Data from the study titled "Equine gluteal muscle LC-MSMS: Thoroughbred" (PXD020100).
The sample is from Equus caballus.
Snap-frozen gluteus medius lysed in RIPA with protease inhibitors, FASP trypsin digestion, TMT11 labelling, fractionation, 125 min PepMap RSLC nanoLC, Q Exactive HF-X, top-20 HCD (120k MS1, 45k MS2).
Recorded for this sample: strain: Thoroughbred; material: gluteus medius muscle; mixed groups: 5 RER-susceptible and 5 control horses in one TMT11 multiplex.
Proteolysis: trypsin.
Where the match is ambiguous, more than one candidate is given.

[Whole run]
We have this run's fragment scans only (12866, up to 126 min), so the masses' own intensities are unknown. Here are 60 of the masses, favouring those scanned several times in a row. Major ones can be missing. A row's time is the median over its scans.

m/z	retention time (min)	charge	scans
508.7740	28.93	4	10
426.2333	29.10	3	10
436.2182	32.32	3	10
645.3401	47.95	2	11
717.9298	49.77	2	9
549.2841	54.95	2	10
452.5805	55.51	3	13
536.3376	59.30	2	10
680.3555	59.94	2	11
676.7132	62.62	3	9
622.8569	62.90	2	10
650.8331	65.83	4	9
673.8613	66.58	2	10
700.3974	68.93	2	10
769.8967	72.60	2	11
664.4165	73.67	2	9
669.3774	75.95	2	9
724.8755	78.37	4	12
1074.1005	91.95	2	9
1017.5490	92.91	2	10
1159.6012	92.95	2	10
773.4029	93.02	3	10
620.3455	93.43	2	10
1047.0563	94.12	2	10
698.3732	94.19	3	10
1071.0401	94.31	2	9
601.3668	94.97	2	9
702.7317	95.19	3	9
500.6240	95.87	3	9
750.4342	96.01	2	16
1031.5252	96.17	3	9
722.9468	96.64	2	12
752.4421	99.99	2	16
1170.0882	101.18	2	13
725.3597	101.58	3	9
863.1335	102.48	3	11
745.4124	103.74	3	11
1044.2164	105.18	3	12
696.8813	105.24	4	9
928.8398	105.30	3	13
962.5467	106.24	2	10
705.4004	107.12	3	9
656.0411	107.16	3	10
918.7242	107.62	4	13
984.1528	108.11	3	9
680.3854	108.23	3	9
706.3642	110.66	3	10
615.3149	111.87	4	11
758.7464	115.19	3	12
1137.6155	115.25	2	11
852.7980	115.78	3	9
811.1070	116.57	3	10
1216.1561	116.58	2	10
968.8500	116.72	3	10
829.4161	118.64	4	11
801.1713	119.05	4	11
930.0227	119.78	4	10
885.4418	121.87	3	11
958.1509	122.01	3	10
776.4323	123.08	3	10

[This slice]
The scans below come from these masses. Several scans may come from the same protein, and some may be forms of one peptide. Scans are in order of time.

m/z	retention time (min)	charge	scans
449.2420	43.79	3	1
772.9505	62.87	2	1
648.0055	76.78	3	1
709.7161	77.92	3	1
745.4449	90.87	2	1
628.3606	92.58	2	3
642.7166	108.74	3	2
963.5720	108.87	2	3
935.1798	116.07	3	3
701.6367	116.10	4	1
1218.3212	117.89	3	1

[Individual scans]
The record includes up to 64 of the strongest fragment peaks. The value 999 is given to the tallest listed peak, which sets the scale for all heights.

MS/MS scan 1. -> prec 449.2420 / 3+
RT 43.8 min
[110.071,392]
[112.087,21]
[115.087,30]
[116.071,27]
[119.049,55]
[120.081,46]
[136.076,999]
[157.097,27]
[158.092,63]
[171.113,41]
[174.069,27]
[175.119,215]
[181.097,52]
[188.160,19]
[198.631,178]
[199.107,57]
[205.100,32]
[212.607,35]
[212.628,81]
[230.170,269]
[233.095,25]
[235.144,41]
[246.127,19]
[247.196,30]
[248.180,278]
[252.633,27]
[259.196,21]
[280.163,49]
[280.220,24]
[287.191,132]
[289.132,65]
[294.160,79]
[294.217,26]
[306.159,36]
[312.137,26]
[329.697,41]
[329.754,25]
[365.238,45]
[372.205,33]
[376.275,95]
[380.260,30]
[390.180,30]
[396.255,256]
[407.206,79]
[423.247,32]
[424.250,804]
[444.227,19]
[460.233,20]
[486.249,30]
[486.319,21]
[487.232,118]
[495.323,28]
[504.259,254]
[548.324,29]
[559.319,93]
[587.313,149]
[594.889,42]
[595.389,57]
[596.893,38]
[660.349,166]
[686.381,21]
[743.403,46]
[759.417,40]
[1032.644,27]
Fragment assignments: 110.07 (immonium H); 112.09 (immonium R-NH3); 136.08 (immonium Y); 157.10 (int. VG); 158.09 (y1-NH3+); 171.11 (int. PT-CO); 175.12 (y1+); 181.10 (int. PT-H2O); 199.11 (int. PT); 205.10 (int. TM-CO); 212.63 (b2++); 230.17 (cleaved tag); 233.10 (int. TM); 252.63 (y4++); 259.20 (a1+); 287.19 (b1+); 289.13 (y2-NH3+); 294.16 (b3++); 306.16 (y2+); 372.21 (b5++); 390.18 (y3-NH3+); 396.26 (a2+); 407.21 (y3+); 424.25 (b2+); 486.25 (y4-H2O+); 487.23 (y4-NH3+); 504.26 (y4+); 559.32 (a3+); 587.31 (b3+); 660.35 (y6+); 686.38 (b4+); 743.40 (b5+); 759.42 (y7+)
Candidates, best first: {"(tmt)-GHYVGVPTMR": "very high"}

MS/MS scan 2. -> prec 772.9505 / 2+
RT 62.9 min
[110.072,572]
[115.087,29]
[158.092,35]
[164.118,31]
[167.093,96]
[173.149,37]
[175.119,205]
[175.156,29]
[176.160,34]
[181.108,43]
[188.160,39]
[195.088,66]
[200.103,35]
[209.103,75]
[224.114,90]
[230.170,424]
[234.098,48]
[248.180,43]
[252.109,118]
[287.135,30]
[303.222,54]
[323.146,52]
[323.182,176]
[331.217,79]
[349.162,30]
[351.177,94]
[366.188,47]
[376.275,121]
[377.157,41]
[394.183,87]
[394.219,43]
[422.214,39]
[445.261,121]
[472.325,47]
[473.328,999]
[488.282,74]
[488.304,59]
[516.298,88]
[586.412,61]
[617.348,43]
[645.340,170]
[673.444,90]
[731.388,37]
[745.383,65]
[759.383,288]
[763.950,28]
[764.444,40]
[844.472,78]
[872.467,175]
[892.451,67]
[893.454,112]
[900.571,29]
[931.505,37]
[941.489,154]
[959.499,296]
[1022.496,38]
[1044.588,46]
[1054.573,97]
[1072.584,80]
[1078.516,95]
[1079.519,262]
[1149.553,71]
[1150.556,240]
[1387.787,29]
Fragment assignments: 230.17 (cleaved tag); 303.22 (a1+); 331.22 (b1+); 376.28 (y1+); 445.26 (b2+); 473.33 (y2+); 488.30 (a3+); 516.30 (b3+); 586.41 (y3+); 617.35 (a4+); 645.34 (b4+); 673.44 (y4+); 731.39 (a5+); 759.38 (b5+); 763.95 (precursor-H2O++); 764.44 (precursor-NH3++); 844.47 (a6+); 872.47 (b6+); 900.57 (y6+); 931.51 (a7+); 941.49 (b7-H2O+); 959.50 (b7+); 1044.59 (a8+); 1054.57 (b8-H2O+); 1072.58 (b8+)
Candidates, best first: {"(tmt)-TNAENISIPK(tmt)": "very high"}

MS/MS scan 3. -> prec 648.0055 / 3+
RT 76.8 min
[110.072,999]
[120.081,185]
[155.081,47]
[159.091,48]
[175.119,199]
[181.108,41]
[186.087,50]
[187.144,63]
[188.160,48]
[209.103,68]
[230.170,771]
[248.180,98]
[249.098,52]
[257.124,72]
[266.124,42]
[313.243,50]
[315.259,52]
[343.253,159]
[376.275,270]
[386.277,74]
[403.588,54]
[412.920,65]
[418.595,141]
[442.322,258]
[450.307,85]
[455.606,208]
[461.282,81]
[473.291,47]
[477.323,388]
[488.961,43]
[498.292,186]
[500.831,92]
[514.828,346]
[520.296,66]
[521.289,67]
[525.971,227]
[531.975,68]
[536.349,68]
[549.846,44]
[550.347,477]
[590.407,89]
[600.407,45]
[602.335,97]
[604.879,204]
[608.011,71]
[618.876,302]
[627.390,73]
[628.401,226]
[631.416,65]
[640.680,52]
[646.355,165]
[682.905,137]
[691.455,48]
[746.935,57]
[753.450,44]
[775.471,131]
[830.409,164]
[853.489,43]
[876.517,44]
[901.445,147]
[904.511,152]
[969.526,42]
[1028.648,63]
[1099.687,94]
Fragment assignments: 110.07 (immonium H); 120.08 (immonium F); 159.09 (immonium W); 175.12 (y1+); 230.17 (cleaved tag); 257.12 (int. AGQ); 266.12 (int. HAG); 315.26 (a1+); 343.25 (b1+); 442.32 (b2+); 521.29 (b6++); 600.41 (a3+); 628.40 (b3+); 775.47 (b4+); 830.41 (y7+); 876.52 (a5+); 901.45 (y8+); 904.51 (b5+)
Candidates, best first: {"(tmt)-LVWFEHAGQIQNDR": "very high"}

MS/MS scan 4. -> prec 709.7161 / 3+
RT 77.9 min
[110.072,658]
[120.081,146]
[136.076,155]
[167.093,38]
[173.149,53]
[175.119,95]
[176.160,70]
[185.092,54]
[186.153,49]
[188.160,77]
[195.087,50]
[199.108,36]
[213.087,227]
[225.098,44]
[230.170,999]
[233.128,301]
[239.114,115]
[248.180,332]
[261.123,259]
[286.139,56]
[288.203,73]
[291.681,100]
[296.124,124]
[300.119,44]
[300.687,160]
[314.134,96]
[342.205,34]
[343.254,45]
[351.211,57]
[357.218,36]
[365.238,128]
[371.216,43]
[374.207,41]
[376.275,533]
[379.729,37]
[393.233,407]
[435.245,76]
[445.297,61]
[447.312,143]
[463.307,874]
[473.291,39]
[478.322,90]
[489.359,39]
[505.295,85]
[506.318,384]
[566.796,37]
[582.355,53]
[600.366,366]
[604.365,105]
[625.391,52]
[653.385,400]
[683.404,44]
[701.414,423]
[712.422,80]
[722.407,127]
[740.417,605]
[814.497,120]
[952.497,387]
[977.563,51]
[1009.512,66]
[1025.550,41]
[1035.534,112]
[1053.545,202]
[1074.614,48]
Fragment assignments: 110.07 (immonium H); 120.08 (immonium F); 136.08 (immonium Y); 185.09 (int. SP); 199.11 (int. TP); 213.09 (int. PD); 225.10 (int. HS); 230.17 (cleaved tag); 233.13 (int. PY-CO); 239.11 (int. TH); 261.12 (int. PY); 291.68 (y3-H2O++); 296.12 (int. PDT-H2O); 300.12 (int. SPD); 300.69 (y3++); 314.13 (int. PDT); 342.21 (y4-H2O++); 351.21 (y4++); 365.24 (a1+); 374.21 (int. PYI); 376.28 (y1+); 393.23 (b1+); 445.30 (y2-H2O+); 463.31 (y2+); 478.32 (a2+); 506.32 (b2+); 582.36 (y3-H2O+); 600.37 (y3+); 625.39 (a3+); 653.39 (b3+); 683.40 (y4-H2O+); 701.41 (y4+); 712.42 (a4+); 722.41 (b4-H2O+); 740.42 (b4+); 814.50 (y5+); 952.50 (b6+); 977.56 (y6+); 1025.55 (a7+); 1035.53 (b7-H2O+); 1053.55 (b7+); 1074.61 (y7+)
Candidates, best first: {"(tmt)-YIFSPDTPYITHSK(tmt)": "very high"}

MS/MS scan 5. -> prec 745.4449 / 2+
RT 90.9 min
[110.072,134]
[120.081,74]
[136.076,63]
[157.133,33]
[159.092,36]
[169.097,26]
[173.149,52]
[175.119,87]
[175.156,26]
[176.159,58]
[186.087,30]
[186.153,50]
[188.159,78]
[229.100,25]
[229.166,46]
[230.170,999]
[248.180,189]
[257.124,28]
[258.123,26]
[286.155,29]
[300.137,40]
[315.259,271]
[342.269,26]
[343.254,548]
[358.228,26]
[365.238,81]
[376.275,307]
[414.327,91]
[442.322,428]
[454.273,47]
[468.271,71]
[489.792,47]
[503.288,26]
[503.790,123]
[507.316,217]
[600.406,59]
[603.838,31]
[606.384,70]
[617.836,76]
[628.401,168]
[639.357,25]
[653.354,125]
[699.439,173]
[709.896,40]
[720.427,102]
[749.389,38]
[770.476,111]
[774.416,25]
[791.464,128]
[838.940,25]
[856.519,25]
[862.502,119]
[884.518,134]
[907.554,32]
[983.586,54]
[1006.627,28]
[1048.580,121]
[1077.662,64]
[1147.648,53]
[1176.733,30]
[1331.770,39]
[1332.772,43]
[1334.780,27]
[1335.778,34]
Fragment assignments: 159.09 (immonium W); 186.09 (int. AN); 230.17 (cleaved tag); 257.12 (int. AAN); 258.12 (int. WA); 286.16 (int. VW); 315.26 (a1+); 343.25 (b1+); 376.28 (y1+); 414.33 (a2+); 442.32 (b2+); 507.32 (y2+); 600.41 (a3+); 606.38 (y3+); 628.40 (b3+); 699.44 (b4+); 720.43 (y4+); 770.48 (b5+); 791.46 (y5+); 856.52 (a6+); 862.50 (y6+); 884.52 (b6+); 983.59 (b7+); 1048.58 (y7+); 1147.65 (y8+)
Candidates, best first: {"(tmt)-LVWAANVMK(tmt)": "very high"}

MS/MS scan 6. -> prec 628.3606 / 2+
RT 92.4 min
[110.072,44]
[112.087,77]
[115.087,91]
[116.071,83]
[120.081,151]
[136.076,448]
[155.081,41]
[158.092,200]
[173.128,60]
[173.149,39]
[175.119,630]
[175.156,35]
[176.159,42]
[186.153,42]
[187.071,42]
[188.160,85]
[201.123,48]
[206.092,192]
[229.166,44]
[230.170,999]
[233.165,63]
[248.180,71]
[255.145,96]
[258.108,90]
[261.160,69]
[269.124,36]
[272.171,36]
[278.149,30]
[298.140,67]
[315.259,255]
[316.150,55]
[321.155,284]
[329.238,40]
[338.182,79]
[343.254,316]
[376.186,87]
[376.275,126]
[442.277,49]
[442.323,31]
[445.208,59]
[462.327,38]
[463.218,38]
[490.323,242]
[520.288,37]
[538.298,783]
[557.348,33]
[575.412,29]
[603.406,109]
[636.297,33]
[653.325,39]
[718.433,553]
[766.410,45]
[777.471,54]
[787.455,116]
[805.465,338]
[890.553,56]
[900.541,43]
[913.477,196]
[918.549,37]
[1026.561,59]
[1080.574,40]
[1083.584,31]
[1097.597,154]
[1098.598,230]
Fragment assignments: 112.09 (immonium R-NH3); 120.08 (immonium F); 136.08 (immonium Y); 158.09 (y1-NH3+); 173.13 (int. SI-CO); 175.12 (y1+); 201.12 (int. SI); 230.17 (cleaved tag); 233.17 (int. FL-CO); 261.16 (int. FL); 298.14 (int. LDS-H2O); 315.26 (a1+); 316.15 (int. LDS); 321.16 (y2-NH3+); 338.18 (y2+); 343.25 (b1+); 376.19 (int. FLD); 462.33 (a2+); 463.22 (int. FLDS); 490.32 (b2+); 520.29 (y4-H2O+); 538.30 (y4+); 575.41 (a3+); 603.41 (b3+); 636.30 (y5-NH3+); 653.33 (y5+); 718.43 (b4+); 766.41 (y6+); 777.47 (a5+); 787.46 (b5-H2O+); 805.47 (b5+); 890.55 (a6+); 900.54 (b6-H2O+); 913.48 (y7+); 918.55 (b6+)
Candidates, best first: {"(tmt)-IFLDSIYR": "very high"}

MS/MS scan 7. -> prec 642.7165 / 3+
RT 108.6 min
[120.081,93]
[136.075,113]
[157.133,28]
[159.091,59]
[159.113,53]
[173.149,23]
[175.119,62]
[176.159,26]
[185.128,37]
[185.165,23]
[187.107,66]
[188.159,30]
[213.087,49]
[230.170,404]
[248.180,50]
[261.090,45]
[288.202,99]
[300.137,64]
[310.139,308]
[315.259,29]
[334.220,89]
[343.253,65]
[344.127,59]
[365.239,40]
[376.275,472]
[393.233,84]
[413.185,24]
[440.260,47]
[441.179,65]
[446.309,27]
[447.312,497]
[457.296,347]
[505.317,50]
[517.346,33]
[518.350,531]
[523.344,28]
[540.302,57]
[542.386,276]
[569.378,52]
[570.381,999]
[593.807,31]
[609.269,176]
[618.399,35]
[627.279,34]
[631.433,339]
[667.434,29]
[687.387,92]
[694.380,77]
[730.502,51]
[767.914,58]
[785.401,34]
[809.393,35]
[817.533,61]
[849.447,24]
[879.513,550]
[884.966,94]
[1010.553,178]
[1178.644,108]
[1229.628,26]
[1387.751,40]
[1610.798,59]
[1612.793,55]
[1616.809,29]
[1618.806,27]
Fragment assignments: 157.13 (int. LA-CO); 159.11 (int. VS-CO); 185.13 (int. LA); 187.11 (int. VS); 213.09 (int. PD); 230.17 (cleaved tag); 310.14 (int. PPD); 315.26 (a1+); 343.25 (b1+); 344.13 (int. PDM); 376.28 (y1+); 441.18 (int. PPDM); 447.31 (y2+); 457.30 (b2+); 518.35 (y3+); 542.39 (a3+); 570.38 (b3+); 627.28 (int. PPDMVS); 631.43 (y4+); 667.43 (b4+); 730.50 (y5+); 817.53 (y6+); 879.51 (b6+); 1010.55 (b7+); 1178.64 (b9-H2O+)
Candidates, best first: {"(tmt)-INIPPDMVSVLAAK(tmt)": "very high"}

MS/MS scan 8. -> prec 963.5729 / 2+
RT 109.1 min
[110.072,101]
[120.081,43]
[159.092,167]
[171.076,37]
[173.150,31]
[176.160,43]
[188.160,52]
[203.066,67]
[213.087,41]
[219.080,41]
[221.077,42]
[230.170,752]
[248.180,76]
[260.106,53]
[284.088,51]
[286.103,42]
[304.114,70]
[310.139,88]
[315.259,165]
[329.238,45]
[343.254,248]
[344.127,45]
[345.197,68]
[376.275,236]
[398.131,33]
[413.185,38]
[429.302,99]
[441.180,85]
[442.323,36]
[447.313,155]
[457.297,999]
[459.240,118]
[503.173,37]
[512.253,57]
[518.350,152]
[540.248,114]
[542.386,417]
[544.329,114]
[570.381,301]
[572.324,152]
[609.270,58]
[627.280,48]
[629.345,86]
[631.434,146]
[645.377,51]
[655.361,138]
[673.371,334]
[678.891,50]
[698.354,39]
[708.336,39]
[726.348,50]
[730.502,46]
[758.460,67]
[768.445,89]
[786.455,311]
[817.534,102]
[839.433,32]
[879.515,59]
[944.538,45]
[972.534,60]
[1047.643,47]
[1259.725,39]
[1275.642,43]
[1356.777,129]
Same neutral mass as scan 7, in a different charge state and at about the same time. The peaks in common include that scan's b3+, b6+, y1+, y2+, y3+, y4+, y5+ and y6+.
Fragment assignments: 213.09 (int. PD); 230.17 (cleaved tag); 310.14 (int. PPD); 315.26 (a1+); 343.25 (b1+); 344.13 (int. PDM); 376.28 (y1+); 429.30 (a2+); 441.18 (int. PPDM); 447.31 (y2+); 457.30 (b2+); 518.35 (y3+); 540.25 (int. PPDMV); 542.39 (a3+); 570.38 (b3+); 627.28 (int. PPDMVS); 631.43 (y4+); 678.89 (y11++); 730.50 (y5+); 817.53 (y6+); 879.52 (b6+); 1047.64 (y8+); 1259.73 (y10+); 1356.78 (y11+)
Candidates, best first: {"(tmt)-INIPPDMVSVLAAK(tmt)": "very high"}
Probable second peptide in the scan: (tmt)-DNLTLWTSDMQGDDS (2+, m/z 963.93): 221.08 (y2+); 459.24 (b2+); 572.32 (b3+); 673.37 (b4+); 786.46 (b5+); 972.53 (b6+); 1275.64 (b9+)

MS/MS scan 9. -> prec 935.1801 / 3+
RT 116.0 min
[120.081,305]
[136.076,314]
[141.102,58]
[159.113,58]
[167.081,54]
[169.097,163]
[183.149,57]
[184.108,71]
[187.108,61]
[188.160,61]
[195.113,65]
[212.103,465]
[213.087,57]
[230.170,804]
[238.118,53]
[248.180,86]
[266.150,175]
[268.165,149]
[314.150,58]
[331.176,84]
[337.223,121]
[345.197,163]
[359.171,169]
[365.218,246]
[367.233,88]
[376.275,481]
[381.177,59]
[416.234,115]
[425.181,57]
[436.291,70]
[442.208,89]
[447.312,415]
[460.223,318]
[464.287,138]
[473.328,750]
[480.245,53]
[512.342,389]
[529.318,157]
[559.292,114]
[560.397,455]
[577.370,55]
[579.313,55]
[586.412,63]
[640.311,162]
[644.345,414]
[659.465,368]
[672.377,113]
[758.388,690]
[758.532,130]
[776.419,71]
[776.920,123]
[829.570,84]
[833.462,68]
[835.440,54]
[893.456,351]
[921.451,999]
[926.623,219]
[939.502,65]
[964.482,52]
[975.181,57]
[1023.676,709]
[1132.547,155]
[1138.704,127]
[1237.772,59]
Fragment assignments: 120.08 (immonium F); 136.08 (immonium Y); 141.10 (int. PA-CO); 159.11 (int. SV-CO); 169.10 (int. PA); 184.11 (int. PN-CO); 187.11 (int. SV); 195.11 (int. PP); 212.10 (int. PN); 213.09 (int. DP); 230.17 (cleaved tag); 266.15 (int. PPA); 268.17 (int. PAV); 345.20 (b1+); 359.17 (int. PNF); 365.22 (int. PPAV); 367.23 (int. PAVV); 376.28 (y1+); 381.18 (int. DPPA); 416.23 (b2+); 447.31 (y2+); 464.29 (int. PPAVV); 512.34 (y8++); 529.32 (b3+); 560.40 (y3+); 577.37 (int. PPAVVL); 644.35 (b4+); 659.47 (y4+); 758.39 (b5+); 758.53 (y5+); 829.57 (y6+); 893.46 (a6+); 921.45 (b6+); 926.62 (y7+); 1023.68 (y8+); 1132.55 (b8+); 1138.70 (y9+); 1237.77 (y10+)
Candidates, best first: {"(tmt)-DALDNYPNFTSVVDPPAVVLAK(tmt)": "very high"}

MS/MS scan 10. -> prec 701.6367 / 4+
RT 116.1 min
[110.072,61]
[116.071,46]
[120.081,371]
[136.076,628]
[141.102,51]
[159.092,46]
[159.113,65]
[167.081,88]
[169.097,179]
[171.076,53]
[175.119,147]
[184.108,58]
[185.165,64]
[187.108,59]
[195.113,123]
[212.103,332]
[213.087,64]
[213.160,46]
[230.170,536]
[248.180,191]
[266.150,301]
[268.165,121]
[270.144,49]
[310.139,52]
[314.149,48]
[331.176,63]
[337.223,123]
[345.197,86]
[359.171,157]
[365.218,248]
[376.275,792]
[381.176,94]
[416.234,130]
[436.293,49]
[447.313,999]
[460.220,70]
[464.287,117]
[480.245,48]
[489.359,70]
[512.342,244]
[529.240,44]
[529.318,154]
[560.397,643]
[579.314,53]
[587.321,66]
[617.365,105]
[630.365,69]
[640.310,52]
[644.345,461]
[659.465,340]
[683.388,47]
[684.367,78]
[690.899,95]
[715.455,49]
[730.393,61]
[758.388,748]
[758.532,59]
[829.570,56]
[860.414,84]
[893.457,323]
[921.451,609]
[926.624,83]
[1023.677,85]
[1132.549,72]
Same neutral mass as scan 9, in a different charge state and at about the same time. The peaks in common include that scan's y2+, y3+, y4+, y5+, y6+, y7+, y8+ and y8++.
Fragment assignments: 120.08 (immonium F); 136.08 (immonium Y); 141.10 (int. PA-CO); 159.11 (int. SV-CO); 169.10 (int. PA); 184.11 (int. PN-CO); 185.17 (int. VL-CO); 187.11 (int. SV); 195.11 (int. PP); 212.10 (int. PN); 213.09 (int. DP); 213.16 (int. VL); 230.17 (cleaved tag); 266.15 (int. PPA); 268.17 (int. PAV); 310.14 (int. DPP); 345.20 (b1+); 359.17 (int. PNF); 365.22 (int. PPAV); 376.28 (y1+); 381.18 (int. DPPA); 416.23 (b2+); 447.31 (y2+); 460.22 (int. PNFT); 464.29 (int. PPAVV); 512.34 (y8++); 529.32 (b3+); 560.40 (y3+); 644.35 (b4+); 659.47 (y4+); 730.39 (a5+); 758.39 (b5+); 758.53 (y5+); 829.57 (y6+); 893.46 (a6+); 921.45 (b6+); 926.62 (y7+); 1023.68 (y8+); 1132.55 (b8+)
Candidates, best first: {"(tmt)-DALDNYPNFTSVVDPPAVVLAK(tmt)": "very high"}

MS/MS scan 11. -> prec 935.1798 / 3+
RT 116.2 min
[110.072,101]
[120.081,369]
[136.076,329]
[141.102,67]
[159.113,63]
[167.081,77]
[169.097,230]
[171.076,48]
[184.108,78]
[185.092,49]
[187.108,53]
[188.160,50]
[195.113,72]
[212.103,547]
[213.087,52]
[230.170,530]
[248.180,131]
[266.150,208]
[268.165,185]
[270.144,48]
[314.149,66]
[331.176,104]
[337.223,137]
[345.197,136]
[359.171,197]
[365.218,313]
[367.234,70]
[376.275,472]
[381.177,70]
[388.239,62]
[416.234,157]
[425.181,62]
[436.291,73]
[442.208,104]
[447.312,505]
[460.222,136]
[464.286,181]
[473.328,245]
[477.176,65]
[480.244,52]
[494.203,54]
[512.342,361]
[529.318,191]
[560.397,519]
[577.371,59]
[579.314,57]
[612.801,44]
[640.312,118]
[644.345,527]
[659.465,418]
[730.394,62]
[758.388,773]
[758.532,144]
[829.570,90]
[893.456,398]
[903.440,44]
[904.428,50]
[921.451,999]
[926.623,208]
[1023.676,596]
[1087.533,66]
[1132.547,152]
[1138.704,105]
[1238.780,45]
The same neutral mass as scan 10, at another charge and at about the same time. Recurring here: that scan's y2+, y3+, y4+, y5+, y6+, y7+, y8+ and y8++.
Fragment assignments: 120.08 (immonium F); 136.08 (immonium Y); 141.10 (int. PA-CO); 159.11 (int. SV-CO); 169.10 (int. PA); 184.11 (int. PN-CO); 185.09 (int. DP-CO); 187.11 (int. SV); 195.11 (int. PP); 212.10 (int. PN); 213.09 (int. DP); 230.17 (cleaved tag); 266.15 (int. PPA); 268.17 (int. PAV); 345.20 (b1+); 359.17 (int. PNF); 365.22 (int. PPAV); 367.23 (int. PAVV); 376.28 (y1+); 381.18 (int. DPPA); 388.24 (a2+); 416.23 (b2+); 447.31 (y2+); 460.22 (int. PNFT); 464.29 (int. PPAVV); 512.34 (y8++); 529.32 (b3+); 560.40 (y3+); 577.37 (int. PPAVVL); 644.35 (b4+); 659.47 (y4+); 730.39 (a5+); 758.39 (b5+); 758.53 (y5+); 829.57 (y6+); 893.46 (a6+); 903.44 (b6-H2O+); 904.43 (b6-NH3+); 921.45 (b6+); 926.62 (y7+); 1023.68 (y8+); 1132.55 (b8+); 1138.70 (y9+)
Candidates, best first: {"(tmt)-DALDNYPNFTSVVDPPAVVLAK(tmt)": "very high"}

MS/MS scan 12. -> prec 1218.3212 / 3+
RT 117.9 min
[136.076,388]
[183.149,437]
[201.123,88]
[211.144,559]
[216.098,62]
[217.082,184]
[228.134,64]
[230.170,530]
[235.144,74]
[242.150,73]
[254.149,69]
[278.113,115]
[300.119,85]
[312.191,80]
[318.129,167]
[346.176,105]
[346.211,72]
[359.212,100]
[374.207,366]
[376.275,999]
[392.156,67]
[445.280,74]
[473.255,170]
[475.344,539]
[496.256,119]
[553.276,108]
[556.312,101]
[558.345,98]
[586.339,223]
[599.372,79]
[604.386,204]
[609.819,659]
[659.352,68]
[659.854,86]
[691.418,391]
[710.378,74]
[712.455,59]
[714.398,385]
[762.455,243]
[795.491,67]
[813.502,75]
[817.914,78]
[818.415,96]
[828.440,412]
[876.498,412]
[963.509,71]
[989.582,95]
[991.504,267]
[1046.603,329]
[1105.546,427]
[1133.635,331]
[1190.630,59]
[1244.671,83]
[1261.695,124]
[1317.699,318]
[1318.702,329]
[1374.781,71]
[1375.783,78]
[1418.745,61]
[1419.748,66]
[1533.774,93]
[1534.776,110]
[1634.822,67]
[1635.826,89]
Fragment assignments: 136.08 (immonium Y); 183.15 (int. PL-CO); 201.12 (int. VT); 211.14 (int. PL); 216.10 (int. QS); 217.08 (int. TD); 228.13 (int. NL); 230.17 (cleaved tag); 242.15 (int. LQ); 278.11 (int. NY); 300.12 (int. TDT-H2O); 312.19 (int. TPL); 318.13 (int. TDT); 346.21 (y4++); 359.21 (b1+); 374.21 (int. PLY); 376.28 (y1+); 392.16 (int. NYN); 473.26 (b2+); 475.34 (y2+); 558.35 (a3+); 586.34 (b3+); 604.39 (y3+); 691.42 (y4+); 714.40 (b4+); 762.46 (y5+); 828.44 (b5+); 876.50 (y6+); 963.51 (a6+); 989.58 (y7+); 991.50 (b6+); 1046.60 (y8+); 1105.55 (b7+); 1133.64 (y9+); 1244.67 (y10-NH3+); 1261.70 (y10+); 1317.70 (b9+); 1318.70 (b9+ isotope); 1374.78 (y11+); 1375.78 (y11+ isotope); 1418.75 (b10+); 1419.75 (b10+ isotope); 1533.77 (b11+); 1534.78 (b11+ isotope); 1634.82 (b12+); 1635.83 (b12+ isotope)
Candidates, best first: {"(tmt)-ENLQNYNLVTDTPLYVTALQSGINASEVK(tmt)": "very high"}

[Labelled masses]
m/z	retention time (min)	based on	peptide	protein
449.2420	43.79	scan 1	(tmt)-GHYVGVPTMR	NEB
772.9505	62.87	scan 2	(tmt)-TNAENISIPK(tmt)	NEB
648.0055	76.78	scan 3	(tmt)-LVWFEHAGQIQNDR	NEB
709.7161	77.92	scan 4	(tmt)-YIFSPDTPYITHSK(tmt)	NEB
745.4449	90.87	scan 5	(tmt)-LVWAANVMK(tmt)	NEB
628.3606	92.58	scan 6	(tmt)-IFLDSIYR	NEB
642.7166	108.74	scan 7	(tmt)-INIPPDMVSVLAAK(tmt)	NEB
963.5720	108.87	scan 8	(tmt)-INIPPDMVSVLAAK(tmt)	NEB
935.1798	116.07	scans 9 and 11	(tmt)-DALDNYPNFTSVVDPPAVVLAK(tmt)	NEB
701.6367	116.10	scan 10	(tmt)-DALDNYPNFTSVVDPPAVVLAK(tmt)	NEB
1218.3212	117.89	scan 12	(tmt)-ENLQNYNLVTDTPLYVTALQSGINASEVK(tmt)	NEB

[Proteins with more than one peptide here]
- Scans 1, 2, 3, 4, 5, 6, 7, 8, 9, 10, 11 and 12: 9 peptides of Nebulin (NEB, F6U1P4). These scans cover residues 4999-5007, 5109-5116, 5138-5147, 5469-5478, 5483-5496, 5509-5522, 5602-5623, 5646-5659 and 5851-5879 of its 8067 residues.